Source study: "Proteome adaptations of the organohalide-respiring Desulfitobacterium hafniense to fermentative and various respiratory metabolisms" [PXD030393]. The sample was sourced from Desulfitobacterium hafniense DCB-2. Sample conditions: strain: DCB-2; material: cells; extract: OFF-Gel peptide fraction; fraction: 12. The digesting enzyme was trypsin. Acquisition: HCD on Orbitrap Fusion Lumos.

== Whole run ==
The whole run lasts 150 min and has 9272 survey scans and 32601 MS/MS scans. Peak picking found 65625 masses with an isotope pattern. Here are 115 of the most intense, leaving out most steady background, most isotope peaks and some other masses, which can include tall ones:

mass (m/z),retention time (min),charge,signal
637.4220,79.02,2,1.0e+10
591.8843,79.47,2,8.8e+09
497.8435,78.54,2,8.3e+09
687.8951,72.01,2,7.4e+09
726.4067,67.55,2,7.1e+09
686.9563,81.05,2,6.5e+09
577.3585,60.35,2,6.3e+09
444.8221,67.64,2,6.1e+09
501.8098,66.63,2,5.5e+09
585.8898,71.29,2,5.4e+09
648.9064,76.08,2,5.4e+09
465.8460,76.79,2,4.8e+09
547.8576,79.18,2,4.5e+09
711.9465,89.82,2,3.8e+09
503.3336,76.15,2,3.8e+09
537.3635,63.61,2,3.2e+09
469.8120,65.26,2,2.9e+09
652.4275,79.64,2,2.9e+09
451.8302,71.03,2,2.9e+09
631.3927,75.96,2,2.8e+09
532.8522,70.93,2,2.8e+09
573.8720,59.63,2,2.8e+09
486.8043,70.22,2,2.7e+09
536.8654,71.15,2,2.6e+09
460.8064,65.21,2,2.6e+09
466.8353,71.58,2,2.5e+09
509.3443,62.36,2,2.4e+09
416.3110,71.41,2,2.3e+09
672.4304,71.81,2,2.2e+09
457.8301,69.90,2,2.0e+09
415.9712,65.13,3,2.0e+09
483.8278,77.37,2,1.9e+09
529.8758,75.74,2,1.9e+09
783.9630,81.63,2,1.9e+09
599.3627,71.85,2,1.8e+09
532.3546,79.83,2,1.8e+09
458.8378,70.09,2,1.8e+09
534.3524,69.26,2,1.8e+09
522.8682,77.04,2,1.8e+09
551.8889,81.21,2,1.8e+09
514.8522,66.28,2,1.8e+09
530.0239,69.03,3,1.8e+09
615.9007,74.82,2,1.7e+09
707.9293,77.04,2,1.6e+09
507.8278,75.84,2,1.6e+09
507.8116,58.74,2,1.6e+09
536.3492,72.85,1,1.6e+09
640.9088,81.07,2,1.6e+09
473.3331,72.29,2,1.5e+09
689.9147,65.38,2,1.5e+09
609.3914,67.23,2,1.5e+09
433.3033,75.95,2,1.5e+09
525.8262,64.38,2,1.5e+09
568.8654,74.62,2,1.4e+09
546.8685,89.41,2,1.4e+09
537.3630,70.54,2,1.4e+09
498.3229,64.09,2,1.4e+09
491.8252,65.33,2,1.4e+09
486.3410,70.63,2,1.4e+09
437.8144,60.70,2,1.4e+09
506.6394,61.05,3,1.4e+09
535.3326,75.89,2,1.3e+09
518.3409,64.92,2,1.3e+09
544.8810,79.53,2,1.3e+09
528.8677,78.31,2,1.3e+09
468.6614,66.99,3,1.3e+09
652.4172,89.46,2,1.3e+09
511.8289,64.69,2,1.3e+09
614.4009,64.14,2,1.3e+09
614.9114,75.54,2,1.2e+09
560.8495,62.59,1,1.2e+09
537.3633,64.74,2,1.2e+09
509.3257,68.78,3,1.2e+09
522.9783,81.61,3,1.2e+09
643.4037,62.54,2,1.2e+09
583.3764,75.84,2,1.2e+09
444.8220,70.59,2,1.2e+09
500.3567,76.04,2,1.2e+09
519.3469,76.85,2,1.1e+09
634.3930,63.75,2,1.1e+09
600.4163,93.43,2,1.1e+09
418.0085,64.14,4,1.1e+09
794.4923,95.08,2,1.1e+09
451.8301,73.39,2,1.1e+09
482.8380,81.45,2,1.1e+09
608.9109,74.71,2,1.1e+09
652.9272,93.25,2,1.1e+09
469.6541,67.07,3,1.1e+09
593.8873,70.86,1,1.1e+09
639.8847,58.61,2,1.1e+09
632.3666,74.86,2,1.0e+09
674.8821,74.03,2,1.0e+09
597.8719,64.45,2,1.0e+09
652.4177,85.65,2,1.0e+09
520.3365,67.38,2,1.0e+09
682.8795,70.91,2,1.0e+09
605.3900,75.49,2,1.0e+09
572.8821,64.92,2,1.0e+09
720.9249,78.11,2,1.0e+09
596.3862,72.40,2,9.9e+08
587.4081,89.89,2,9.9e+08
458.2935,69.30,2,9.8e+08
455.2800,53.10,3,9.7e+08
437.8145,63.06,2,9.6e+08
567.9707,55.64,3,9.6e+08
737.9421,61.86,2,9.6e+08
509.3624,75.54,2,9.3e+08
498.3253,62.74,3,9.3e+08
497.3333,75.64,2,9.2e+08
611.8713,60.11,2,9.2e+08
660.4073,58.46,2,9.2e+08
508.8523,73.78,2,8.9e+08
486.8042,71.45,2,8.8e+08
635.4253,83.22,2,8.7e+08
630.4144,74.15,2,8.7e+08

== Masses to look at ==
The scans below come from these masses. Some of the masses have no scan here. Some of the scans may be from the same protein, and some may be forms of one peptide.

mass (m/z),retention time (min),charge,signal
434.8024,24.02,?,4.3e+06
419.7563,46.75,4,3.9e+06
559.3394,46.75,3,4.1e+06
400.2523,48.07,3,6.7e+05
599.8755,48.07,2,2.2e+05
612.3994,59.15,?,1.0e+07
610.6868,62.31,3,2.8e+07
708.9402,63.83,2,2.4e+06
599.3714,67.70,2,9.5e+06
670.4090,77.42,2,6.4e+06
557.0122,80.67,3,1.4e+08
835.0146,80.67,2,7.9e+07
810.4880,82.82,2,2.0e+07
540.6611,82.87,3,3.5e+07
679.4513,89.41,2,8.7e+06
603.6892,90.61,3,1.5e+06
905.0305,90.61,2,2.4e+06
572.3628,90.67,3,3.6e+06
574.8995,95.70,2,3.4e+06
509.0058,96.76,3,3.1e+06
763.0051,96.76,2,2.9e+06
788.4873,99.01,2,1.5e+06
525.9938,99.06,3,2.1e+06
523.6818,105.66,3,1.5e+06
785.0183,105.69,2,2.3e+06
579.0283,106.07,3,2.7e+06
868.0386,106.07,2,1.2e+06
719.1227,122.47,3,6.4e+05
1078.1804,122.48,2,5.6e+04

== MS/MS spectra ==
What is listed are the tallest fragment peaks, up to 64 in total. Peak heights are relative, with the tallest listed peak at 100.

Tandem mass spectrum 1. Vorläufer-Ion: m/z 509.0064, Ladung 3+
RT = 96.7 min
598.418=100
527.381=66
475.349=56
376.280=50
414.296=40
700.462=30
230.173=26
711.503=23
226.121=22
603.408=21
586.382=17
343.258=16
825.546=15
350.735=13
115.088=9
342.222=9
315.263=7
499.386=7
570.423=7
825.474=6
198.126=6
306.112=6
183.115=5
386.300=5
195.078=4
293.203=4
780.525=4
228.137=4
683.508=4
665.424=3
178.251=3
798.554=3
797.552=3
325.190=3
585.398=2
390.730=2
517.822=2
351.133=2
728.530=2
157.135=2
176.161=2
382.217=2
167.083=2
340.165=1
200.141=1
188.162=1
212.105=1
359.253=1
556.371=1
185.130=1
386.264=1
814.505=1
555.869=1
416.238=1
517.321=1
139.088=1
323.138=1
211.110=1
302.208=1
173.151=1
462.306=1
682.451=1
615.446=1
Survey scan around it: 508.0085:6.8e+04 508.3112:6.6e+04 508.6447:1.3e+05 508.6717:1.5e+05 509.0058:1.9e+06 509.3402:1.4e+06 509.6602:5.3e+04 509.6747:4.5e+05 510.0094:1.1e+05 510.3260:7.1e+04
Ions assigned: 376.280 (y1 +K[TMT6plex]) | 475.349 (y2 +V) | 603.408 (y3 +Q) | 302.208 (y3(2+)) | 700.462 (y4 +P) | 350.735 (y4(2+)) | 814.505 (y5 +N) | 343.258 (b1 +[TMT6plex]-L) | 414.296 (b2 +A) | 527.381 (b3 +L) | 598.418 (b4 +A) | 711.503 (b5 +I) | 825.546 (b6 +N) | 359.253 (y1-NH3) | 585.398 (y3-H2O) | 586.382 (y3-NH3) | 682.451 (y4-H2O) | 342.222 (y4-NH3(2+)) | 315.263 (a1) | 386.300 (a2) | 499.386 (a3) | 570.423 (a4) | 683.508 (a5) | 797.552 (a6) | 157.135 (int. AL-CO) | 185.130 (int. AL) | 198.126 (int. PQ-CO) | 200.141 (int. IN-CO) | 212.105 (int. NP) | 226.121 (int. PQ) | 228.137 (int. IN) | 325.190 (int. INP) | 340.165 (int. NPQ) | 230.173 (cleaved tag) | 798.554 (a6+i)
ID: [TMT6plex]-LALAINPQVK[TMT6plex] - 99%
Protein: Diguanylate cyclase/phosphodiesterase with PAS/PAC sensor(S) (Dhaf_2313, B8FTB0)

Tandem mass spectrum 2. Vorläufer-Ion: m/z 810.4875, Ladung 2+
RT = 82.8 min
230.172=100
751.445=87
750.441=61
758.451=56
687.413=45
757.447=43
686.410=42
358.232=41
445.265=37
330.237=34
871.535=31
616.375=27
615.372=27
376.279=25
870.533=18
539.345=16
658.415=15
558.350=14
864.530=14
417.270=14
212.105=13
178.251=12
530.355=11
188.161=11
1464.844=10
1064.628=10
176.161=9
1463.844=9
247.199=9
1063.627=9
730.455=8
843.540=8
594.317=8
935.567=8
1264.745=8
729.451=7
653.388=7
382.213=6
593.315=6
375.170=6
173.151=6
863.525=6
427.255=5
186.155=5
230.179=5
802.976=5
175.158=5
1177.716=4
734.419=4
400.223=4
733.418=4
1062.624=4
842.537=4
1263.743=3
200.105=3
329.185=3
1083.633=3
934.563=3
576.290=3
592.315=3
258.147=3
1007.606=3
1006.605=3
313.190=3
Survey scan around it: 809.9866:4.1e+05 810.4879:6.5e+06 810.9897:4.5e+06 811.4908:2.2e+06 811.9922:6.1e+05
Ions assigned: 376.279 (y1 +K[TMT6plex]) | 539.345 (y2 +Y) | 653.388 (y3 +N) | 750.441 (y4 +P) | 863.525 (y5 +L) | 934.563 (y6 +A) | 1062.624 (y8 +GA) | 358.232 (b1 +[TMT6plex]-Q) | 445.265 (b2 +S) | 558.350 (b3 +L) | 615.372 (b4 +G) | 686.410 (b5 +A) | 757.447 (b6 +A) | 870.533 (b7 +L) | 733.418 (y4-NH3) | 427.255 (b2-H2O) | 1063.627 (b9-H2O) | 330.237 (a1) | 417.270 (a2) | 530.355 (a3) | 658.415 (a5) | 729.451 (a6) | 842.537 (a7) | 200.105 (int. GAA) | 212.105 (int. PN) | 258.147 (int. SLG) | 313.190 (int. LGAA) | 329.185 (int. SLGA) | 375.170 (int. PNY) | 230.172 (cleaved tag) | 1064.628 (b9-H2O+i)
ID: [TMT6plex]-QSLGAALPNYK[TMT6plex] - 99%
Protein: PilT protein domain protein (Dhaf_0393, B8G1T7)

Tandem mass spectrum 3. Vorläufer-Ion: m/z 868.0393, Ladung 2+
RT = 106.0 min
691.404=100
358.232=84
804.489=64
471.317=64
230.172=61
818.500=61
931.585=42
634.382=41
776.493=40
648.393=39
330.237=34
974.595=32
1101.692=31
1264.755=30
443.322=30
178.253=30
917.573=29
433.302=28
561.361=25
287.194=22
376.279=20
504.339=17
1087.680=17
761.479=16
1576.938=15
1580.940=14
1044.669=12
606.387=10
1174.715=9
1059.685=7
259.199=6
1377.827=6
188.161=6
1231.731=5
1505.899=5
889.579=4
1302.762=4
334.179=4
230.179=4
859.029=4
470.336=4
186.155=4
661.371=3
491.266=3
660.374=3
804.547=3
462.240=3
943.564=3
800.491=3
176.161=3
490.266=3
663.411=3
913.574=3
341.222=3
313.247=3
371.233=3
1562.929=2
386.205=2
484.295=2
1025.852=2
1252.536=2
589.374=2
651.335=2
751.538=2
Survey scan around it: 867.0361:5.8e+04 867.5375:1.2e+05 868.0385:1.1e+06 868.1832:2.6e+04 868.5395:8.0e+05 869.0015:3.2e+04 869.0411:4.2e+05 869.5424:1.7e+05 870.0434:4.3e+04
Ions assigned: 376.279 (y1 +K[TMT6plex]) | 433.302 (y2 +G) | 504.339 (y3 +A) | 561.361 (y4 +G) | 648.393 (y5 +S) | 761.479 (y6 +L) | 818.500 (y7 +G) | 931.585 (y8 +I) | 1044.669 (y9 +I) | 1101.692 (y10 +G) | 1264.755 (y11 +Y) | 287.194 (b1 +[TMT6plex]-G) | 358.232 (b2 +A) | 471.317 (b3 +I) | 634.382 (b4 +Y) | 691.404 (b5 +G) | 804.489 (b6 +I) | 917.573 (b7 +I) | 974.595 (b8 +G) | 1087.680 (b9 +L) | 1174.715 (b10 +S) | 1231.731 (b11 +G) | 1302.762 (b12 +A) | 800.491 (y7-H2O) | 913.574 (y8-H2O) | 259.199 (a1) | 330.237 (a2) | 443.322 (a3) | 606.387 (a4) | 663.411 (a5) | 776.493 (a6) | 889.579 (a7) | 1059.685 (a9) | 859.029 (precursor-H2O(2+)) | 334.179 (int. IYG) | 341.222 (int. GIIG) | 371.233 (int. IGLS) | 230.172 (cleaved tag)
ID: [TMT6plex]-GAIYGIIGLSGAGK[TMT6plex] - 99%
Protein: Methionine import ATP-binding protein MetN (metN, Q24QI5)

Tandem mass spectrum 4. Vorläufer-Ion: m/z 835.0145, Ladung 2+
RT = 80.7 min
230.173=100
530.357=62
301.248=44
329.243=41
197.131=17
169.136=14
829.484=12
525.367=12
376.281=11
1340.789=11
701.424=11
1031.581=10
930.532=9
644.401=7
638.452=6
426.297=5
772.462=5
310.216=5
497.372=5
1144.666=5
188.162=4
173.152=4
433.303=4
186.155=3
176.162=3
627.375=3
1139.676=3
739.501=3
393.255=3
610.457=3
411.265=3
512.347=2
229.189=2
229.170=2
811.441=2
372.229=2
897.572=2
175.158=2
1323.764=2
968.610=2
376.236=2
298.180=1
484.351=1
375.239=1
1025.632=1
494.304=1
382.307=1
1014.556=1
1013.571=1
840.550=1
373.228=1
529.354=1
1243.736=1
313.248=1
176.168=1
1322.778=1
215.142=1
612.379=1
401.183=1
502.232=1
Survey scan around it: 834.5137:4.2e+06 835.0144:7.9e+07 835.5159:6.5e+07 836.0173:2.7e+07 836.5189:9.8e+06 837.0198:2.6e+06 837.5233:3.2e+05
Ions assigned: 376.281 (y1 +K[TMT6plex]) | 433.303 (y2 +G) | 530.357 (y3 +P) | 644.401 (y4 +N) | 701.424 (y5 +G) | 772.462 (y6 +A) | 829.484 (y7 +G) | 930.532 (y8 +T) | 1031.581 (y9 +T) | 1144.666 (y10 +I) | 1243.736 (y11 +V) | 1340.789 (y12 +P) | 329.243 (b1 +[TMT6plex]-V) | 426.297 (b2 +P) | 525.367 (b3 +V) | 638.452 (b4 +I) | 739.501 (b5 +T) | 840.550 (b6 +T) | 897.572 (b7 +G) | 968.610 (b8 +A) | 1025.632 (b9 +G) | 1139.676 (b10 +N) | 512.347 (y3-H2O) | 627.375 (y4-NH3) | 1013.571 (y9-H2O) | 1014.556 (y9-NH3) | 1322.778 (y12-H2O) | 1323.764 (y12-NH3) | 301.248 (a1) | 497.372 (a3) | 610.457 (a4) | 169.136 (int. PV-CO) | 197.131 (int. PV) | 215.142 (int. IT) | 310.216 (int. PVI) | 411.265 (int. PVIT) | 230.173 (cleaved tag)
ID: [TMT6plex]-VPVITTGAGNPGK[TMT6plex] - 99%
Protein: Probable nitronate monooxygenase (Dhaf_3819, B8FRS5)

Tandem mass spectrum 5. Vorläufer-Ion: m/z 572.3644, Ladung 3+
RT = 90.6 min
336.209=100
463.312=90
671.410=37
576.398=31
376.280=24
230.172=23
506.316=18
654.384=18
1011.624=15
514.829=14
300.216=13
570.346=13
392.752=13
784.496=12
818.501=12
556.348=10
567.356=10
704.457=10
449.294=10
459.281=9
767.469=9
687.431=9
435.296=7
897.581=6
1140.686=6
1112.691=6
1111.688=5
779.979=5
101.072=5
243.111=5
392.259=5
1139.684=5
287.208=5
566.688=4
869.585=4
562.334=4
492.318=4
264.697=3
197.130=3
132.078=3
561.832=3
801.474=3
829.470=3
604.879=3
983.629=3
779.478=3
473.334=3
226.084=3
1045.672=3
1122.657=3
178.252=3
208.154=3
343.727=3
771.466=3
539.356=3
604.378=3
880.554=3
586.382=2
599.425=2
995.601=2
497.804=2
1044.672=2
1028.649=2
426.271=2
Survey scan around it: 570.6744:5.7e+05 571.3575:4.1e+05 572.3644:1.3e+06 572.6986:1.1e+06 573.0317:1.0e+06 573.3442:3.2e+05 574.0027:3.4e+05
Ions assigned: 376.280 (y1 +K[TMT6plex]) | 463.312 (y2 +S) | 576.398 (y3 +I) | 704.457 (y4 +Q) | 818.501 (y5 +N) | 1044.672 (y7 +IL) | 671.410 (b4) | 336.209 (b4(2+)) | 784.496 (b5 +I) | 392.752 (b5(2+)) | 897.581 (b6 +L) | 449.294 (b6(2+)) | 1011.624 (b7 +N) | 506.316 (b7(2+)) | 1139.684 (b8 +Q) | 570.346 (b8(2+)) | 687.431 (y4-NH3) | 343.727 (y4-H2O(2+)) | 801.474 (y5-NH3) | 426.271 (b2-NH3) | 539.356 (b3-NH3) | 654.384 (b4-NH3) | 767.469 (b5-NH3) | 880.554 (b6-NH3) | 497.804 (b7-NH3(2+)) | 1122.657 (b8-NH3) | 561.832 (b8-NH3(2+)) | 869.585 (a6) | 983.629 (a7) | 1111.688 (a8) | 566.688 (precursor-NH3(3+)) | 243.111 (int. NQ) | 101.072 (imm Q) | 230.172 (cleaved tag) | 562.334 (b8-NH3(2+)+i) | 1045.672 (y7+i) | 1112.691 (a8+i) | 1140.686 (b8+i)
ID: [TMT6plex]-RGLDILNQISK[TMT6plex] - 99%
Protein: PilT protein domain protein (Dhaf_0393, B8G1T7)

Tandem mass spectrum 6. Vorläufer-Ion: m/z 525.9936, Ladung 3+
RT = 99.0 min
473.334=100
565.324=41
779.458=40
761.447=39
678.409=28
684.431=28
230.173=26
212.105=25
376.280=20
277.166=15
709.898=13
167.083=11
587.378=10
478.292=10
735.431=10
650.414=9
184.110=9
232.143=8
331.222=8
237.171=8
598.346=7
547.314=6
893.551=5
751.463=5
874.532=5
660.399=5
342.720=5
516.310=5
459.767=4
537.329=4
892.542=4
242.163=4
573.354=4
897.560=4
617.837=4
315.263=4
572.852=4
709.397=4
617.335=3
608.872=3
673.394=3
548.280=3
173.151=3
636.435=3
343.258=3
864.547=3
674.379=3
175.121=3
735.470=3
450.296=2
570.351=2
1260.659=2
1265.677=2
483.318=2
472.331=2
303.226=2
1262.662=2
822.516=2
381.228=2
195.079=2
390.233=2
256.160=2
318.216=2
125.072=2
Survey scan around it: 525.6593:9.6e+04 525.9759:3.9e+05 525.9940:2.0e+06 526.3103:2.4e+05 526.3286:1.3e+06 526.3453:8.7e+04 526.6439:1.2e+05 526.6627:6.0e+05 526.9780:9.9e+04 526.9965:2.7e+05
Ions assigned: 376.280 (y1 +K[TMT6plex]) | 473.334 (y2 +P) | 237.171 (y2(2+)) | 587.378 (y3 +N) | 684.431 (y4 +P) | 342.720 (y4(2+)) | 331.222 (b1 +[TMT6plex]-T) | 478.292 (b2 +F) | 565.324 (b3 +S) | 678.409 (b4 +I) | 779.458 (b5 +T) | 892.542 (b6 +I) | 570.351 (y3-NH3) | 547.314 (b3-H2O) | 660.399 (b4-H2O) | 761.447 (b5-H2O) | 874.532 (b6-H2O) | 303.226 (a1) | 450.296 (a2) | 537.329 (a3) | 650.414 (a4) | 751.463 (a5) | 864.547 (a6) | 184.110 (int. PN-CO) | 212.105 (int. PN) | 230.173 (cleaved tag)
ID: [TMT6plex]-TFSITIPNPK[TMT6plex] - 99%
Protein: DUF2922 domain-containing protein (Dhaf_3927, B8FSF4)

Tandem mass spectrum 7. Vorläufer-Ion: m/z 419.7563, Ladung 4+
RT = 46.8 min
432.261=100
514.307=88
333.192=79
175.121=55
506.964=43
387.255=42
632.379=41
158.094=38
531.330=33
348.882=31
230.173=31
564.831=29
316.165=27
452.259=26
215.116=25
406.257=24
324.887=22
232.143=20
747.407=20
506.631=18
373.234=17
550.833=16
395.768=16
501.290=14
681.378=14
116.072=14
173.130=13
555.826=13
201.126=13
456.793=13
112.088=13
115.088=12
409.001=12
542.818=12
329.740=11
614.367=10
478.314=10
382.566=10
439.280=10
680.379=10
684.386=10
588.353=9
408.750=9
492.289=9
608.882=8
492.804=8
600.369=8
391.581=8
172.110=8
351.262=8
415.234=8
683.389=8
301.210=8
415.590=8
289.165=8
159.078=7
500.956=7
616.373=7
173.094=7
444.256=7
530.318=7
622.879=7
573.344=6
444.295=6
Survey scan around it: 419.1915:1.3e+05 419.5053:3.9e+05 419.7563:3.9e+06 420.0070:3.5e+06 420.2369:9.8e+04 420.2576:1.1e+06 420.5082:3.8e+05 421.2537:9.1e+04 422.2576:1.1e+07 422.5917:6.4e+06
Ions assigned: 175.121 (y1 +R) | 232.143 (y2 +G) | 333.192 (y3 +T) | 432.261 (y4 +V) | 531.330 (y5 +V) | 632.379 (y6 +T) | 747.407 (y7 +D) | 452.259 (y8(2+) +R) | 301.210 (b1 +[TMT6plex]-A) | 329.740 (b2(2+) +K[TMT6plex]) | 387.255 (b3(2+) +D) | 348.882 (b5(3+) +RD) | 573.344 (b6(2+) +T) | 382.566 (b6(3+)) | 622.879 (b7(2+) +V) | 415.590 (b7(3+)) | 158.094 (y1-NH3) | 215.116 (y2-NH3) | 316.165 (y3-NH3) | 415.234 (y4-NH3) | 514.307 (y5-NH3) | 614.367 (y6-H2O) | 456.793 (b4-NH3(2+)) | 564.831 (b6-NH3(2+)) | 159.078 (int. TG) | 173.130 (int. TV-CO) | 201.126 (int. TV) | 112.088 (imm R-NH3) | 230.173 (cleaved tag)
ID: [TMT6plex]-AK[TMT6plex]DRDTVVTGR - 99%
Protein: Probable nitronate monooxygenase (Dhaf_3819, B8FRS5)

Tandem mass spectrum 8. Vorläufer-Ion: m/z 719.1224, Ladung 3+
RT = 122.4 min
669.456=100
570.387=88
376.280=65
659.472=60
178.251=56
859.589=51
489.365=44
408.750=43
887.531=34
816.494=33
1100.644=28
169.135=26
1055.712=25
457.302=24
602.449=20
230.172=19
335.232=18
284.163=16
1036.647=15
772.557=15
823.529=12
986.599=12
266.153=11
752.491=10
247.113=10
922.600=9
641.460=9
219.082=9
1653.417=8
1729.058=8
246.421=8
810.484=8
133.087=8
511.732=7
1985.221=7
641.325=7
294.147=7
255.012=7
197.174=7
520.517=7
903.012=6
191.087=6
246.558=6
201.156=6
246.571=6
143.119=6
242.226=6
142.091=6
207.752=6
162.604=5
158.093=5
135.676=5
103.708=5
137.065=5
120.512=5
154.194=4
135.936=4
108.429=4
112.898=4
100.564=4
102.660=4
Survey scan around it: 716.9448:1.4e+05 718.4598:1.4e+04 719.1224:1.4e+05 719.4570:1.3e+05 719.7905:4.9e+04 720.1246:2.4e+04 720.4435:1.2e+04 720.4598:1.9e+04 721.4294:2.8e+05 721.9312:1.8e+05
Ions assigned: 376.280 (y1 +K[TMT6plex]) | 489.365 (y2 +L) | 602.449 (y3 +L) | 659.472 (y4 +G) | 772.557 (y5 +L) | 859.589 (y6 +S) | 1055.712 (y8 +PV) | 457.302 (b3 +[TMT6plex]-GGL) | 570.387 (b4 +L) | 669.456 (b5 +V) | 816.494 (b6 +M[Oxidation]) | 887.531 (b7 +A) | 986.599 (b8 +V) | 1100.644 (b9 +N) | 641.460 (y4-H2O) | 752.491 (b6-CH4SO) | 823.529 (b7-CH4SO) | 922.600 (b8-CH4SO) | 1036.647 (b9-CH4SO) | 191.087 (int. M[Oxidation]A-CO) | 219.082 (int. M[Oxidation]A) | 247.113 (int. VM[Oxidation]) | 266.153 (int. PVS-H2O) | 284.163 (int. PVS) | 230.172 (cleaved tag)
ID: [TMT6plex]-GGLLVM[Oxidation]AVNPVSLGLLK[TMT6plex] - 99%
Protein: Probable glycine dehydrogenase (decarboxylating) subunit 1 (gcvPA, B8FT31)

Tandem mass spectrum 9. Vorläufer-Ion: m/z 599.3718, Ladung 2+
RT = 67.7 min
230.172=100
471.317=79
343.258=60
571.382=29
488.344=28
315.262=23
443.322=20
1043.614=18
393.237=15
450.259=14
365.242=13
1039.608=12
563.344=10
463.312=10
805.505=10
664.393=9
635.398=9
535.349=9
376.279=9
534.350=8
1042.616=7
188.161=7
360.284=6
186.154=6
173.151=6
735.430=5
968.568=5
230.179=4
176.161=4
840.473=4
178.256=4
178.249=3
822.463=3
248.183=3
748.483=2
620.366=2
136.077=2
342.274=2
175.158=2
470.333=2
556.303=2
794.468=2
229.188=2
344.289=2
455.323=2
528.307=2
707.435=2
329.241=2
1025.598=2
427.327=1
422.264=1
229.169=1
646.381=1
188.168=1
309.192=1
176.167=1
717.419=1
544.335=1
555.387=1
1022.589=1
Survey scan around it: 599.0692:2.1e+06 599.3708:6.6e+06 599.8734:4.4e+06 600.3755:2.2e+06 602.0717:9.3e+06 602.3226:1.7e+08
Ions assigned: none made
ID: unknown

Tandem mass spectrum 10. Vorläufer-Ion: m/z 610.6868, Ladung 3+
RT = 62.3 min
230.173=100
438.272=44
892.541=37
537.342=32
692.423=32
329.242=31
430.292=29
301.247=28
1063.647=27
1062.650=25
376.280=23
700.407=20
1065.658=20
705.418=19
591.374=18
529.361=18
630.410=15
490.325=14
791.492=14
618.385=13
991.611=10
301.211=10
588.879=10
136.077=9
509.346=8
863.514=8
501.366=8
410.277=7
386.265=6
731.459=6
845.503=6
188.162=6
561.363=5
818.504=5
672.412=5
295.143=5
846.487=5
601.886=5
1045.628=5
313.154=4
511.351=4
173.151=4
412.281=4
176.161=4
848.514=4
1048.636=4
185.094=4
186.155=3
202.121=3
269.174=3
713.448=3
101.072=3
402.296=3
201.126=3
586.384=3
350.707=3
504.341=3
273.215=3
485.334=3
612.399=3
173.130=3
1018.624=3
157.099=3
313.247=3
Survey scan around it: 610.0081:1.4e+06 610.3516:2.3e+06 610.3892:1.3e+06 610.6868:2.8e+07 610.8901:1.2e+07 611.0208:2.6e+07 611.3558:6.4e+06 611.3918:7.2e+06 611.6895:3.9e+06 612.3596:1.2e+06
Ions assigned: 376.280 (y1 +K[TMT6plex]) | 504.341 (y2 +Q) | 561.363 (y3 +G) | 618.385 (y4 +G) | 705.418 (y5 +S) | 818.504 (y6 +L) | 301.211 (b1 +[TMT6plex]-A) | 438.272 (b2 +H) | 537.342 (b3 +V) | 269.174 (b3(2+)) | 700.407 (b4 +Y) | 350.707 (b4(2+)) | 273.215 (a1) | 410.277 (a2) | 509.346 (a3) | 672.412 (a4) | 295.143 (int. PSQ-H2O) | 313.154 (int. PSQ) | 101.072 (imm Q) | 136.077 (imm Y) | 230.173 (cleaved tag)
ID: [TMT6plex]-AHVYPSQLSGGQK[TMT6plex] - 99%
Protein: Methionine import ATP-binding protein MetN (metN, Q24QI5)
Another precursor seems to contribute: [TMT6plex]-VTVTTNK[TMT6plex], charge 2, m/z 610.89; its peaks: 430.292 (b2) | 490.325 (y2) | 529.361 (b3) | 591.374 (y3) | 630.410 (b4) | 692.423 (y4) | 731.459 (b5) | 791.492 (y5) | 845.503 (b6) | 892.541 (y6)

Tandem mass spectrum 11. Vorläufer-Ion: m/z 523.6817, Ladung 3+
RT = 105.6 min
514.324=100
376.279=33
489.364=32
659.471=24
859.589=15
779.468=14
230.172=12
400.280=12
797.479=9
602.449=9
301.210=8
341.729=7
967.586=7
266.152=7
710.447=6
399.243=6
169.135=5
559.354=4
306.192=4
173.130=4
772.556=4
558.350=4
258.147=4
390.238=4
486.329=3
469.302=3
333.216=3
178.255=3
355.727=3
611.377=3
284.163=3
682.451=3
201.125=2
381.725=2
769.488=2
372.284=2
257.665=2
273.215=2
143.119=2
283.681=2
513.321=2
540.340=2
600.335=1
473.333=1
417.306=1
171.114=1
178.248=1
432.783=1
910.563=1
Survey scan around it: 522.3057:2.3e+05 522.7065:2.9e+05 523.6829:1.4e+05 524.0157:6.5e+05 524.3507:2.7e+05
Compared with scan 8, the neutral mass is about 586.32 Da lighter. The peaks in common include scan 8's y1, y2, y3, y4, y5 and y6. Shifted by that mass: scan 8's b7 to 301.210 (b1 here), b8 to 400.280 (b2 here), b9 to 514.324 (b3 here).
Ions assigned: 376.279 (y1 +K[TMT6plex]) | 489.364 (y2 +L) | 602.449 (y3 +L) | 659.471 (y4 +G) | 772.556 (y5 +L) | 859.589 (y6 +S) | 301.210 (b1 +[TMT6plex]-A) | 400.280 (b2 +V) | 514.324 (b3 +N) | 611.377 (b4 +P) | 710.447 (b5 +V) | 797.479 (b6 +S) | 910.563 (b7 +L) | 967.586 (b8 +G) | 779.468 (b6-H2O) | 273.215 (a1) | 372.284 (a2) | 486.329 (a3) | 682.451 (a5) | 769.488 (a6) | 143.119 (int. LG-CO) | 171.114 (int. LG) | 173.130 (int. SL-CO) | 201.125 (int. SL) | 258.147 (int. SLG) | 266.152 (int. PVS-H2O) | 284.163 (int. PVS) | 230.172 (cleaved tag)
ID: [TMT6plex]-AVNPVSLGLLK[TMT6plex] - 99%
Protein: Probable glycine dehydrogenase (decarboxylating) subunit 1 (gcvPA, B8FT31)

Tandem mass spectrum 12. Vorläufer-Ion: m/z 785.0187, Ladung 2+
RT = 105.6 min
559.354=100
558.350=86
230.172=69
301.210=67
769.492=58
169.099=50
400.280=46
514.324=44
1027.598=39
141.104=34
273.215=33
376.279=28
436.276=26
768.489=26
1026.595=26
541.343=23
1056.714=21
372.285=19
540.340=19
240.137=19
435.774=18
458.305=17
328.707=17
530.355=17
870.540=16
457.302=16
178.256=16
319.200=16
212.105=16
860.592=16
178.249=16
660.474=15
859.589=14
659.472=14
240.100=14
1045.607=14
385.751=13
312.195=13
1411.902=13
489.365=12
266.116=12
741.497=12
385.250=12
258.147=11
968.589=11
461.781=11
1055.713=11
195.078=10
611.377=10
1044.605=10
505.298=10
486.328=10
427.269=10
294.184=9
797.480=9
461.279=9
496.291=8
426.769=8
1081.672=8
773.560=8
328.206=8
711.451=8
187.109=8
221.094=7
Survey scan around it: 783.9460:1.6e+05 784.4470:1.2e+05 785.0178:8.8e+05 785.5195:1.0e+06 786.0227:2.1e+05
Same neutral mass as scan 11, at another charge and at about the same time. Shared peaks include scan 11's b2, b3, b4, b6, y1, y2, y4 and y6.
Ions assigned: 376.279 (y1 +K[TMT6plex]) | 489.365 (y2 +L) | 659.472 (y4 +GL) | 859.589 (y6 +SL) | 1055.713 (y8 +PV) | 301.210 (b1 +[TMT6plex]-A) | 400.280 (b2 +V) | 514.324 (b3 +N) | 611.377 (b4 +P) | 797.480 (b6 +VS) | 273.215 (a1) | 372.285 (a2) | 486.328 (a3) | 240.137 (int. SLG-H2O) | 258.147 (int. SLG) | 230.172 (cleaved tag)
ID: [TMT6plex]-AVNPVSLGLLK[TMT6plex] - 99%
Protein: Probable glycine dehydrogenase (decarboxylating) subunit 1 (gcvPA, B8FT31)

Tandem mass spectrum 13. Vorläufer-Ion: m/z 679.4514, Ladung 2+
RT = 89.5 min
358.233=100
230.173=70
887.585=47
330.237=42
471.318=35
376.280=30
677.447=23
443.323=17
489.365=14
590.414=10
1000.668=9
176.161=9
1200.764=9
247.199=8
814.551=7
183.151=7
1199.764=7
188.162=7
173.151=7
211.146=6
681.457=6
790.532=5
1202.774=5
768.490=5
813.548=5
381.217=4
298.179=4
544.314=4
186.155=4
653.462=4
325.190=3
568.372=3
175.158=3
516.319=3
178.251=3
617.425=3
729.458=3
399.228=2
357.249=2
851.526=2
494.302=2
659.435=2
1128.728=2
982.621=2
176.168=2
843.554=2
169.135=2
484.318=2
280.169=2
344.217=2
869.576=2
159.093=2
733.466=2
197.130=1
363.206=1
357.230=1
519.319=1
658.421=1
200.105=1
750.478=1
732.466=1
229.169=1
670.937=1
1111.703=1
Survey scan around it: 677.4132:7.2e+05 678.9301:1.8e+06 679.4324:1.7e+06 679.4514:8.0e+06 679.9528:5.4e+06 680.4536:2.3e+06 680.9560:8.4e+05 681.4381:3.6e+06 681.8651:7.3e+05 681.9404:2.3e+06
Ions assigned: 376.280 (y1 +K[TMT6plex]) | 489.365 (y2 +L) | 590.414 (y3 +T) | 677.447 (y4 +S) | 790.532 (y5 +I) | 887.585 (y6 +P) | 1000.668 (y7 +L) | 358.233 (b1 +[TMT6plex]-Q) | 471.318 (b2 +L) | 568.372 (b3 +P) | 681.457 (b4 +I) | 768.490 (b5 +S) | 982.621 (b7 +TL) | 659.435 (y4-H2O) | 869.576 (y6-H2O) | 750.478 (b5-H2O) | 851.526 (b6-H2O) | 330.237 (a1) | 443.323 (a2) | 653.462 (a4) | 670.937 (precursor-NH3(2+)) | 183.151 (int. LP-CO) | 211.146 (int. LP) | 280.169 (int. PIS-H2O) | 298.179 (int. PIS) | 399.228 (int. PIST) | 230.173 (cleaved tag)
ID: [TMT6plex]-QLPISTLK[TMT6plex] - 99%
Protein: Diguanylate cyclase/phosphodiesterase with PAS/PAC sensor(S) (Dhaf_2313, B8FTB0)

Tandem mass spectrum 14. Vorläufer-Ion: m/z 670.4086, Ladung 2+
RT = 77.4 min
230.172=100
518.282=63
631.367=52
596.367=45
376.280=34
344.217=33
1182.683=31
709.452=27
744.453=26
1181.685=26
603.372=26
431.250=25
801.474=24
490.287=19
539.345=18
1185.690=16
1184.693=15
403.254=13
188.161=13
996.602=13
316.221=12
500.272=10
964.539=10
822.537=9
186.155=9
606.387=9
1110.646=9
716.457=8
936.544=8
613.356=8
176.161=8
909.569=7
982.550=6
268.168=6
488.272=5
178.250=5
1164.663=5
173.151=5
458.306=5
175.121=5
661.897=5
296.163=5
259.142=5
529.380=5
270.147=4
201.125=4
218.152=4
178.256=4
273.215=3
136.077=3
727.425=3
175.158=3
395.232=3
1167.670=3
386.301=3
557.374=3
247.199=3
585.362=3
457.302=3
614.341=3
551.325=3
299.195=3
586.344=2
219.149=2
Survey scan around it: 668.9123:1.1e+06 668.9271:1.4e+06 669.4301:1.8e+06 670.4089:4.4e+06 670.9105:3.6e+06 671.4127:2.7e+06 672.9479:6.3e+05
Ions assigned: 376.280 (y1 +K[TMT6plex]) | 539.345 (y2 +Y) | 596.367 (y3 +G) | 709.452 (y4 +L) | 822.537 (y5 +L) | 909.569 (y6 +S) | 996.602 (y7 +S) | 344.217 (b1 +[TMT6plex]-N) | 431.250 (b2 +S) | 518.282 (b3 +S) | 631.367 (b4 +L) | 744.453 (b5 +L) | 801.474 (b6 +G) | 964.539 (b7 +Y) | 500.272 (b3-H2O) | 613.356 (b4-H2O) | 614.341 (b4-NH3) | 727.425 (b5-NH3) | 316.221 (a1) | 403.254 (a2) | 490.287 (a3) | 603.372 (a4) | 716.457 (a5) | 936.544 (a7) | 661.897 (precursor-NH3(2+)) | 201.125 (int. SL) | 136.077 (imm Y) | 230.172 (cleaved tag)
ID: [TMT6plex]-NSSLLGYK[TMT6plex] - 99%
Protein: Diguanylate cyclase/phosphodiesterase with PAS/PAC sensor(S) (Dhaf_2313, B8FTB0)

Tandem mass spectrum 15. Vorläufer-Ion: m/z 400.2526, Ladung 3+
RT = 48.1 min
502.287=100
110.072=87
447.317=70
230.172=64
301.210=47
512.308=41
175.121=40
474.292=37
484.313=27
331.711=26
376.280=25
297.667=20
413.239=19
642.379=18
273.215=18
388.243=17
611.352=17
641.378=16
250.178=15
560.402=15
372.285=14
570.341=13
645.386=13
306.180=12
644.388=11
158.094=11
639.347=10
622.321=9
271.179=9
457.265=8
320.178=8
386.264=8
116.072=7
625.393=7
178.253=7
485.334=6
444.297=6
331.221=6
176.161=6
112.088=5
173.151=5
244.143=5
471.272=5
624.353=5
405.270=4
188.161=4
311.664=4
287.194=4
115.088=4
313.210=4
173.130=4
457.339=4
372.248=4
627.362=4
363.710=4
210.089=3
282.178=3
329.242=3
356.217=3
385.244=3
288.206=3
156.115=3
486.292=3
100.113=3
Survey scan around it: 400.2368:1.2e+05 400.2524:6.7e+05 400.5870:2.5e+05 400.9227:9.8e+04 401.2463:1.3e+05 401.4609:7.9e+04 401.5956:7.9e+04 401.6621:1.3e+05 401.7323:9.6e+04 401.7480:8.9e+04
Ions assigned: 376.280 (y1 +K[TMT6plex]) | 447.317 (y2 +A) | 560.402 (y3 +L) | 331.221 (b1 +[TMT6plex]-T) | 388.243 (b2 +G) | 502.287 (b3 +N) | 639.347 (b4 +H) | 320.178 (b4(2+)) | 622.321 (b4-NH3) | 311.664 (b4-NH3(2+)) | 474.292 (a3) | 611.352 (a4) | 110.072 (imm H) | 230.172 (cleaved tag)
ID: [TMT6plex]-TGNHLAK[TMT6plex] - 85%
Protein: Anti-sigma-W factor RsiW (Dhaf_0910, B8FY86)

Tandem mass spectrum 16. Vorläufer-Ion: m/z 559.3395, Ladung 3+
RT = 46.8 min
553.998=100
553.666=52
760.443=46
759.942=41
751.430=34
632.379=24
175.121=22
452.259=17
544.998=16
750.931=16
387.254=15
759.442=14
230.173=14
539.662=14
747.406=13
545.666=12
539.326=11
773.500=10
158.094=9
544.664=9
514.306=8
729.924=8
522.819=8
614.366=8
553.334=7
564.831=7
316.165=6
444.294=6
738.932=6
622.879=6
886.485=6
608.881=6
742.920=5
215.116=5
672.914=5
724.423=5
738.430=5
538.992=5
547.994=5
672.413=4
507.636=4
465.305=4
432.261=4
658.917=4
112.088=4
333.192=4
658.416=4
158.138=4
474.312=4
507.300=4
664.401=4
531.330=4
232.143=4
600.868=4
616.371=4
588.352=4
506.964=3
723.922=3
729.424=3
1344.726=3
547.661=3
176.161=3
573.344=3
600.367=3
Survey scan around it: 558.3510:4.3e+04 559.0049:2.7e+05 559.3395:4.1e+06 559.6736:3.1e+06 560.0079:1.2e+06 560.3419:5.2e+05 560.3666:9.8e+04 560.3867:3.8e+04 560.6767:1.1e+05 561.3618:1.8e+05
Same neutral mass as scan 7, at another charge and at about the same time. Recurring here: scan 7's y1, y2, y3, y4, y5, y6, y7 and y8(2+).
Ions assigned: 175.121 (y1 +R) | 232.143 (y2 +G) | 333.192 (y3 +T) | 432.261 (y4 +V) | 531.330 (y5 +V) | 632.379 (y6 +T) | 747.406 (y7 +D) | 452.259 (y8(2+) +R) | 773.500 (b3 +[TMT6plex]-AK[TMT6plex]D) | 387.254 (b3(2+)) | 465.305 (b4(2+) +R) | 522.819 (b5(2+) +D) | 573.344 (b6(2+) +T) | 622.879 (b7(2+) +V) | 672.413 (b8(2+) +V) | 158.094 (y1-NH3) | 215.116 (y2-NH3) | 316.165 (y3-NH3) | 514.306 (y5-NH3) | 614.366 (y6-H2O) | 886.485 (y8-NH3) | 564.831 (b6-NH3(2+)) | 553.334 (precursor-H2O(3+)) | 553.666 (precursor-NH3(3+)) | 112.088 (imm R-NH3) | 230.173 (cleaved tag) | 553.998 (precursor-NH3(3+)+i) | 672.914 (b8(2+)+i)
ID: [TMT6plex]-AK[TMT6plex]DRDTVVTGR - 99%
Protein: Probable nitronate monooxygenase (Dhaf_3819, B8FRS5)

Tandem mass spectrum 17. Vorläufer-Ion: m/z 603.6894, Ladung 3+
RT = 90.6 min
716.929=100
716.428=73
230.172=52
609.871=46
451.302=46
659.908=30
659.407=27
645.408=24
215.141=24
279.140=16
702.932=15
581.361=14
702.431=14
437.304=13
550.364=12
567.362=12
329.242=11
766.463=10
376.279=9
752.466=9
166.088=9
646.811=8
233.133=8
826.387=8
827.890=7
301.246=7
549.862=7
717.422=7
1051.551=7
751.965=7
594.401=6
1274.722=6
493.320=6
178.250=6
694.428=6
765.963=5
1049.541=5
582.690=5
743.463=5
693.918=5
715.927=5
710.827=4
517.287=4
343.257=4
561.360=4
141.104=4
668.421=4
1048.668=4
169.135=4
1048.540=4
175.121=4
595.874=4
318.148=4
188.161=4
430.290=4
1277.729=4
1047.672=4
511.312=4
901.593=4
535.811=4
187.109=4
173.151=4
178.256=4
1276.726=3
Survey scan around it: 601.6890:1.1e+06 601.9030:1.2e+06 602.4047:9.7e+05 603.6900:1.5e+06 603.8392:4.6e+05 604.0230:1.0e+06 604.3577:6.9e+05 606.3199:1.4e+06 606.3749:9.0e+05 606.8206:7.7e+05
Ions assigned: 279.140 (y2 +M[Oxidation]L) | 329.242 (b1 +[TMT6plex]-V) | 430.290 (b2 +T) | 901.593 (b4 +NK[TMT6plex]) | 451.302 (b4(2+)) | 581.361 (b6(2+) +PY) | 609.871 (b7(2+) +G) | 659.407 (b8(2+) +V) | 716.428 (b9(2+) +N) | 765.963 (b10(2+) +V) | 215.141 (y2-CH4SO) | 301.246 (a1) | 318.148 (int. PYG) | 230.172 (cleaved tag) | 659.908 (b8(2+)+i) | 716.929 (b9(2+)+i) | 766.463 (b10(2+)+i)
ID: [TMT6plex]-VTNK[TMT6plex]PYGVNVM[Oxidation]L - 99%
Protein: Probable nitronate monooxygenase (Dhaf_3819, B8FRS5)

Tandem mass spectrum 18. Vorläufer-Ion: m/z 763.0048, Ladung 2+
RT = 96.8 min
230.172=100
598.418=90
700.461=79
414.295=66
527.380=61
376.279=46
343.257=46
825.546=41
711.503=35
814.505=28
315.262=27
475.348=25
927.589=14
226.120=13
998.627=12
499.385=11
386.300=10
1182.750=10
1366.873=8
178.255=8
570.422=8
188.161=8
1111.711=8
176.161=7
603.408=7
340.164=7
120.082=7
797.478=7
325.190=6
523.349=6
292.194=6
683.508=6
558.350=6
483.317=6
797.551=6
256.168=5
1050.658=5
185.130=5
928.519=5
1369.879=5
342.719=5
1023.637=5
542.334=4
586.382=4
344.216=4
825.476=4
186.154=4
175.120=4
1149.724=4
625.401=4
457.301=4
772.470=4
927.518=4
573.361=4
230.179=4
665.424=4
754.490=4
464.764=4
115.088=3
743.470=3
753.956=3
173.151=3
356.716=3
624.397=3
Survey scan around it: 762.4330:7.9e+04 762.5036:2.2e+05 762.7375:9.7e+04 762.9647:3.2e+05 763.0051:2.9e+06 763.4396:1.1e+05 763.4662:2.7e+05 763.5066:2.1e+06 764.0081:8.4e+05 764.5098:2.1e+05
Same neutral mass as scan 1, in a different charge state and at about the same time. The peaks in common include scan 1's b4, b5, b6, y1, y2, y3, y4 and y5.
Ions assigned: 376.279 (y1 +K[TMT6plex]) | 475.348 (y2 +V) | 603.408 (y3 +Q) | 700.461 (y4 +P) | 814.505 (y5 +N) | 927.589 (y6 +I) | 998.627 (y7 +A) | 1111.711 (y8 +L) | 1182.750 (y9 +A) | 343.257 (b1 +[TMT6plex]-L) | 414.295 (b2 +A) | 527.380 (b3 +L) | 598.418 (b4 +A) | 711.503 (b5 +I) | 825.546 (b6 +N) | 1050.658 (b8 +PQ) | 1149.724 (b9 +V) | 586.382 (y3-NH3) | 797.478 (y5-NH3) | 315.262 (a1) | 386.300 (a2) | 499.385 (a3) | 570.422 (a4) | 683.508 (a5) | 797.551 (a6) | 754.490 (precursor-NH3(2+)) | 185.130 (int. AL) | 226.120 (int. PQ) | 256.168 (int. ALA) | 325.190 (int. INP) | 340.164 (int. NPQ) | 230.172 (cleaved tag)
ID: [TMT6plex]-LALAINPQVK[TMT6plex] - 99%
Protein: Diguanylate cyclase/phosphodiesterase with PAS/PAC sensor(S) (Dhaf_2313, B8FTB0)

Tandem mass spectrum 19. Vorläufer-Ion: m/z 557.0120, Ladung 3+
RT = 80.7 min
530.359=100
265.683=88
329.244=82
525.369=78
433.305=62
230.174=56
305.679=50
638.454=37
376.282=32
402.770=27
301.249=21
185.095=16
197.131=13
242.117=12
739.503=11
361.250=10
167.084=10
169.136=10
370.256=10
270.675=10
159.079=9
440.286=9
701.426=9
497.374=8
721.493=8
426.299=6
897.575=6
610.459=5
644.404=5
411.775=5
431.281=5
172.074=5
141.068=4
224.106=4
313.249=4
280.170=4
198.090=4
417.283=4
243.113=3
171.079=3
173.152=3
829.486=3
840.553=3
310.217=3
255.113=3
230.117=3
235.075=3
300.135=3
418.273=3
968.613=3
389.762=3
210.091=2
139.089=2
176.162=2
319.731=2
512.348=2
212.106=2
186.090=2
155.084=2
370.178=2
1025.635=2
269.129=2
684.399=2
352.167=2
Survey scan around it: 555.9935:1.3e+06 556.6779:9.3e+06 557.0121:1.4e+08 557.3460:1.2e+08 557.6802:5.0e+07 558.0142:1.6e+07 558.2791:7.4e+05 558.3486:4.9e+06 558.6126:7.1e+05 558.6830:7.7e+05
The same neutral mass as scan 4, at another charge and at about the same time. The peaks in common include that scan's b8, b9, y1, y2, y3, y4, y5 and y7.
Ions assigned: 376.282 (y1 +K[TMT6plex]) | 433.305 (y2 +G) | 530.359 (y3 +P) | 265.683 (y3(2+)) | 644.404 (y4 +N) | 701.426 (y5 +G) | 829.486 (y7 +GA) | 329.244 (b1 +[TMT6plex]-V) | 426.299 (b2 +P) | 525.369 (b3 +V) | 638.454 (b4 +I) | 739.503 (b5 +T) | 840.553 (b6 +T) | 897.575 (b7 +G) | 968.613 (b8 +A) | 1025.635 (b9 +G) | 512.348 (y3-H2O) | 684.399 (y5-NH3) | 721.493 (b5-H2O) | 301.249 (a1) | 497.374 (a3) | 610.459 (a4) | 141.068 (int. TG-H2O) | 155.084 (int. PG) | 159.079 (int. TG) | 169.136 (int. PV-CO) | 172.074 (int. GN) | 186.090 (int. GAG) | 197.131 (int. PV) | 212.106 (int. NP) | 230.117 (int. TGA) | 243.113 (int. AGN) | 269.129 (int. GNP) | 300.135 (int. GAGN) | 310.217 (int. PVI) | 230.174 (cleaved tag)
ID: [TMT6plex]-VPVITTGAGNPGK[TMT6plex] - 99%
Protein: Probable nitronate monooxygenase (Dhaf_3819, B8FRS5)

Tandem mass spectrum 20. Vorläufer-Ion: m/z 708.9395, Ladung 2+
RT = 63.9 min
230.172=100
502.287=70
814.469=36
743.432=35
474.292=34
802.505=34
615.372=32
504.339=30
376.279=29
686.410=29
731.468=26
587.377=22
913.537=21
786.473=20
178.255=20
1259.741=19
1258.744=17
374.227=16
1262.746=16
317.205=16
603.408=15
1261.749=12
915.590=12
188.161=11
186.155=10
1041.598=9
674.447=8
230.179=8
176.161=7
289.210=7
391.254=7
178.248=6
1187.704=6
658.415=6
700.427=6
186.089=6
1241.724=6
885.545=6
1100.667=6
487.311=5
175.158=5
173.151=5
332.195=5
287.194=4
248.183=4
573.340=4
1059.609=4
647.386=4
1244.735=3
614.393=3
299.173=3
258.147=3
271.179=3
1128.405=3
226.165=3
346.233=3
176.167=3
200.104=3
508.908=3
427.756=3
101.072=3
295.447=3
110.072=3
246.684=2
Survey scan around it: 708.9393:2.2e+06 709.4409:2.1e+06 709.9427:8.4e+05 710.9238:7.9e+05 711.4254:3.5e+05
Ions assigned: 376.279 (y1 +K[TMT6plex]) | 504.339 (y2 +Q) | 603.408 (y3 +V) | 674.447 (y4 +A) | 731.468 (y5 +G) | 802.505 (y6 +A) | 915.590 (y7 +I) | 1100.667 (y9 +GQ) | 317.205 (b1 +[TMT6plex]-S) | 374.227 (b2 +G) | 502.287 (b3 +Q) | 615.372 (b4 +I) | 686.410 (b5 +A) | 743.432 (b6 +G) | 814.469 (b7 +A) | 913.537 (b8 +V) | 1041.598 (b9 +Q) | 487.311 (y2-NH3) | 289.210 (a1) | 346.233 (a2) | 474.292 (a3) | 587.377 (a4) | 658.415 (a5) | 786.473 (a7) | 885.545 (a8) | 700.427 (precursor-NH3(2+)) | 186.089 (int. GQ) | 200.104 (int. AGA) | 299.173 (int. GQI) | 101.072 (imm Q) | 230.172 (cleaved tag)
ID: [TMT6plex]-SGQIAGAVQK[TMT6plex] - 99%
Protein: Probable nitronate monooxygenase (Dhaf_3819, B8FRS5)

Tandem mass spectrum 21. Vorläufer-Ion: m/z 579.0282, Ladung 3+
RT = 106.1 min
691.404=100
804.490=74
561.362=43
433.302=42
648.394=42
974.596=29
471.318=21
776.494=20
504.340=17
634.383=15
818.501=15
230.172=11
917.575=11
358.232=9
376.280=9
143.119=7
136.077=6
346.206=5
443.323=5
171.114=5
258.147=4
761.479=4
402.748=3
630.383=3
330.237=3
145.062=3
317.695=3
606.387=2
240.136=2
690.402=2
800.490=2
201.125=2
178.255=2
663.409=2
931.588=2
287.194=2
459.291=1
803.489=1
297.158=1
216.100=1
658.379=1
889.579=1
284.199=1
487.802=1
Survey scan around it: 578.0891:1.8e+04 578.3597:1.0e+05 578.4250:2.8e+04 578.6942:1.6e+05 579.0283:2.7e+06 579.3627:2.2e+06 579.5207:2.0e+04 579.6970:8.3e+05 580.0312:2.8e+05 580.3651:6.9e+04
Same neutral mass as scan 3, at another charge and at about the same time. Recurring here: scan 3's y1, y2, y3, y4, y5, y6, y7 and y8.
Ions assigned: 376.280 (y1 +K[TMT6plex]) | 433.302 (y2 +G) | 504.340 (y3 +A) | 561.362 (y4 +G) | 648.394 (y5 +S) | 761.479 (y6 +L) | 818.501 (y7 +G) | 931.588 (y8 +I) | 287.194 (b1 +[TMT6plex]-G) | 358.232 (b2 +A) | 471.318 (b3 +I) | 634.383 (b4 +Y) | 691.404 (b5 +G) | 804.490 (b6 +I) | 917.575 (b7 +I) | 974.596 (b8 +G) | 630.383 (y5-H2O) | 800.490 (y7-H2O) | 330.237 (a2) | 443.323 (a3) | 606.387 (a4) | 663.409 (a5) | 776.494 (a6) | 889.579 (a7) | 143.119 (int. GI-CO) | 145.062 (int. SG) | 171.114 (int. GI) | 201.125 (int. LS) | 216.100 (int. SGA) | 240.136 (int. GLS-H2O) | 258.147 (int. GLS) | 284.199 (int. GII) | 136.077 (imm Y) | 230.172 (cleaved tag)
ID: [TMT6plex]-GAIYGIIGLSGAGK[TMT6plex] - 99%
Protein: Methionine import ATP-binding protein MetN (metN, Q24QI5)

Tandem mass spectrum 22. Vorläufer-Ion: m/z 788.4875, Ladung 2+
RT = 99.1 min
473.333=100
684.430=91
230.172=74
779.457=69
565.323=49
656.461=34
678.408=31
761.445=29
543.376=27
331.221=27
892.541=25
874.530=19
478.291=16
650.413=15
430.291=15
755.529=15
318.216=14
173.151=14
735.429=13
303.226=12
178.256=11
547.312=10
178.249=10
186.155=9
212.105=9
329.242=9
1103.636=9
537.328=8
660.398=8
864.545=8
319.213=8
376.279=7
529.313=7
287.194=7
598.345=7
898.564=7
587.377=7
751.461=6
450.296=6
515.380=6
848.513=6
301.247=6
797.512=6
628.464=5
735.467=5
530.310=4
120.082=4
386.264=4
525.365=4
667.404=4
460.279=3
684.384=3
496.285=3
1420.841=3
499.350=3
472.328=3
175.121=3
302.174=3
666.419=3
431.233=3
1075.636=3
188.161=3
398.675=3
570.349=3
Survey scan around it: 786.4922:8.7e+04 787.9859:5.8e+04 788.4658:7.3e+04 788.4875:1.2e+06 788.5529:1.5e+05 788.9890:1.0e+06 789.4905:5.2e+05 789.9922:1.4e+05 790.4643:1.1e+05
Same neutral mass as scan 6, at another charge and at about the same time. The peaks in common include scan 6's b3, b4, b5, b6, y1, y2, y3 and y4.
Ions assigned: 376.279 (y1 +K[TMT6plex]) | 473.333 (y2 +P) | 587.377 (y3 +N) | 684.430 (y4 +P) | 797.512 (y5 +I) | 898.564 (y6 +T) | 331.221 (b1 +[TMT6plex]-T) | 478.291 (b2 +F) | 565.323 (b3 +S) | 678.408 (b4 +I) | 779.457 (b5 +T) | 892.541 (b6 +I) | 1103.636 (b8 +PN) | 570.349 (y3-NH3) | 666.419 (y4-H2O) | 667.404 (y4-NH3) | 460.279 (b2-H2O) | 547.312 (b3-H2O) | 660.398 (b4-H2O) | 761.445 (b5-H2O) | 874.530 (b6-H2O) | 303.226 (a1) | 450.296 (a2) | 537.328 (a3) | 650.413 (a4) | 751.461 (a5) | 864.545 (a6) | 212.105 (int. PN) | 302.174 (int. SIT) | 120.082 (imm F) | 230.172 (cleaved tag)
ID: [TMT6plex]-TFSITIPNPK[TMT6plex] - 99%
Protein: DUF2922 domain-containing protein (Dhaf_3927, B8FSF4)

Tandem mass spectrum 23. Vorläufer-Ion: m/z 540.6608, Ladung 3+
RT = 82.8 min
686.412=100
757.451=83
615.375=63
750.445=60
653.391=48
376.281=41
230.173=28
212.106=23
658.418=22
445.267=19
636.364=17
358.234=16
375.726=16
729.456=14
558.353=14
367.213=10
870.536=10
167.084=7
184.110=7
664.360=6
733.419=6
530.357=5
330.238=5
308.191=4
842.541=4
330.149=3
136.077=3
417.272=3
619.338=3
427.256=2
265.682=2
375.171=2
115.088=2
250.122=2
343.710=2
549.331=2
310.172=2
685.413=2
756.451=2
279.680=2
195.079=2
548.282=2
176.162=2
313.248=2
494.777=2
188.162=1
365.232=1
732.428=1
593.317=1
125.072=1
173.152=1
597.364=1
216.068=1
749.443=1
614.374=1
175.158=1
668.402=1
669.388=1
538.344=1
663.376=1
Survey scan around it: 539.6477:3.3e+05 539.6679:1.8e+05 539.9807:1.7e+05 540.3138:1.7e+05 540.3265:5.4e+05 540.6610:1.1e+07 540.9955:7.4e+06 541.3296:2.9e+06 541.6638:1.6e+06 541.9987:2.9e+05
The same neutral mass as scan 2, at another charge and at about the same time. Recurring here: scan 2's b3, b4, b5, b6, b7, y1, y3 and y4.
Ions assigned: 376.281 (y1 +K[TMT6plex]) | 653.391 (y3 +NY) | 750.445 (y4 +P) | 375.726 (y4(2+)) | 358.234 (b1 +[TMT6plex]-Q) | 445.267 (b2 +S) | 558.353 (b3 +L) | 615.375 (b4 +G) | 686.412 (b5 +A) | 757.451 (b6 +A) | 870.536 (b7 +L) | 636.364 (y3-NH3) | 733.419 (y4-NH3) | 367.213 (y4-NH3(2+)) | 427.256 (b2-H2O) | 597.364 (b4-H2O) | 668.402 (b5-H2O) | 669.388 (b5-NH3) | 330.238 (a1) | 417.272 (a2) | 530.357 (a3) | 658.418 (a5) | 729.456 (a6) | 842.541 (a7) | 184.110 (int. PN-CO) | 212.106 (int. PN) | 375.171 (int. PNY) | 136.077 (imm Y) | 230.173 (cleaved tag)
ID: [TMT6plex]-QSLGAALPNYK[TMT6plex] - 99%
Protein: PilT protein domain protein (Dhaf_0393, B8G1T7)

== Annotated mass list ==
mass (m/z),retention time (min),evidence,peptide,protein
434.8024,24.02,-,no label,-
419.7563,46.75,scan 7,[TMT6plex]-AK[TMT6plex]DRDTVVTGR,Probable nitronate monooxygenase (B8FRS5)
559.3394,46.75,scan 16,[TMT6plex]-AK[TMT6plex]DRDTVVTGR,Probable nitronate monooxygenase (B8FRS5)
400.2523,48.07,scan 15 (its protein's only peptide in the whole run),[TMT6plex]-TGNHLAK[TMT6plex],Anti-sigma-W factor RsiW (B8FY86) (rests on one peptide)
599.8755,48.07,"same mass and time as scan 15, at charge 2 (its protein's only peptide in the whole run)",[TMT6plex]-TGNHLAK[TMT6plex],Anti-sigma-W factor RsiW (B8FY86) (rests on one peptide)
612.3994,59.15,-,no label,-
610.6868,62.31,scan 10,[TMT6plex]-AHVYPSQLSGGQK[TMT6plex],metN
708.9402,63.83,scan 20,[TMT6plex]-SGQIAGAVQK[TMT6plex],Probable nitronate monooxygenase (B8FRS5)
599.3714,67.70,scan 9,no label,-
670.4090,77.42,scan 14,[TMT6plex]-NSSLLGYK[TMT6plex],Diguanylate cyclase/phosphodiesterase with PAS/PAC sensor(S) (B8FTB0)
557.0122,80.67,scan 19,[TMT6plex]-VPVITTGAGNPGK[TMT6plex],Probable nitronate monooxygenase (B8FRS5)
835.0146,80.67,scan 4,[TMT6plex]-VPVITTGAGNPGK[TMT6plex],Probable nitronate monooxygenase (B8FRS5)
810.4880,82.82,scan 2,[TMT6plex]-QSLGAALPNYK[TMT6plex],PilT protein domain protein (B8G1T7)
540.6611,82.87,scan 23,[TMT6plex]-QSLGAALPNYK[TMT6plex],PilT protein domain protein (B8G1T7)
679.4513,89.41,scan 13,[TMT6plex]-QLPISTLK[TMT6plex],Diguanylate cyclase/phosphodiesterase with PAS/PAC sensor(S) (B8FTB0)
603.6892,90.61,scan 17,[TMT6plex]-VTNK[TMT6plex]PYGVNVM[Oxidation]L,Probable nitronate monooxygenase (B8FRS5)
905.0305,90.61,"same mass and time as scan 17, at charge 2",[TMT6plex]-VTNK[TMT6plex]PYGVNVM[Oxidation]L,Probable nitronate monooxygenase (B8FRS5)
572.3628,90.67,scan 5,[TMT6plex]-RGLDILNQISK[TMT6plex],PilT protein domain protein (B8G1T7)
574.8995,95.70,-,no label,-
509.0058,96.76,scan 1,[TMT6plex]-LALAINPQVK[TMT6plex],Diguanylate cyclase/phosphodiesterase with PAS/PAC sensor(S) (B8FTB0)
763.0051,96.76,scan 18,[TMT6plex]-LALAINPQVK[TMT6plex],Diguanylate cyclase/phosphodiesterase with PAS/PAC sensor(S) (B8FTB0)
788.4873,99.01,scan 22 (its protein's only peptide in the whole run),[TMT6plex]-TFSITIPNPK[TMT6plex],DUF2922 domain-containing protein (B8FSF4) (rests on one peptide)
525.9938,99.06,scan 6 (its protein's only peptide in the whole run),[TMT6plex]-TFSITIPNPK[TMT6plex],DUF2922 domain-containing protein (B8FSF4) (rests on one peptide)
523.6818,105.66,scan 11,[TMT6plex]-AVNPVSLGLLK[TMT6plex],gcvPA
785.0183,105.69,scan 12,[TMT6plex]-AVNPVSLGLLK[TMT6plex],gcvPA
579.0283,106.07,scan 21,[TMT6plex]-GAIYGIIGLSGAGK[TMT6plex],metN
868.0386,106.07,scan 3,[TMT6plex]-GAIYGIIGLSGAGK[TMT6plex],metN
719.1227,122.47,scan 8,[TMT6plex]-GGLLVM[Oxidation]AVNPVSLGLLK[TMT6plex],gcvPA
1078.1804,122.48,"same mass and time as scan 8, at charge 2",[TMT6plex]-GGLLVM[Oxidation]AVNPVSLGLLK[TMT6plex],gcvPA

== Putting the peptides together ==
- Scans 1, 13, 14 and 18: 3 peptides of Diguanylate cyclase/phosphodiesterase with PAS/PAC sensor(S) (Dhaf_2313, B8FTB0). These scans cover residues 166-175, 457-464 and 896-903 of its 981 residues.
- Scans 2, 5 and 23: 2 peptides of PilT protein domain protein (Dhaf_0393, B8G1T7). These scans cover residues 165-175 and 227-237 of its 388 residues.
- Scans 3, 10 and 21: 2 peptides of Methionine import ATP-binding protein MetN (metN, Q24QI5). These scans cover residues 31-44 and 134-146 of its 340 residues.
- Scans 4, 7, 16, 17, 19 and 20: 4 peptides of Probable nitronate monooxygenase (Dhaf_3819, B8FRS5). These scans cover residues 62-73, 90-102, 214-224 and 278-287 of its 315 residues.
- Scans 8, 11 and 12: 2 peptides of Probable glycine dehydrogenase (decarboxylating) subunit 1 (gcvPA, B8FT31). These scans cover residues 232-248 of its 446 residues.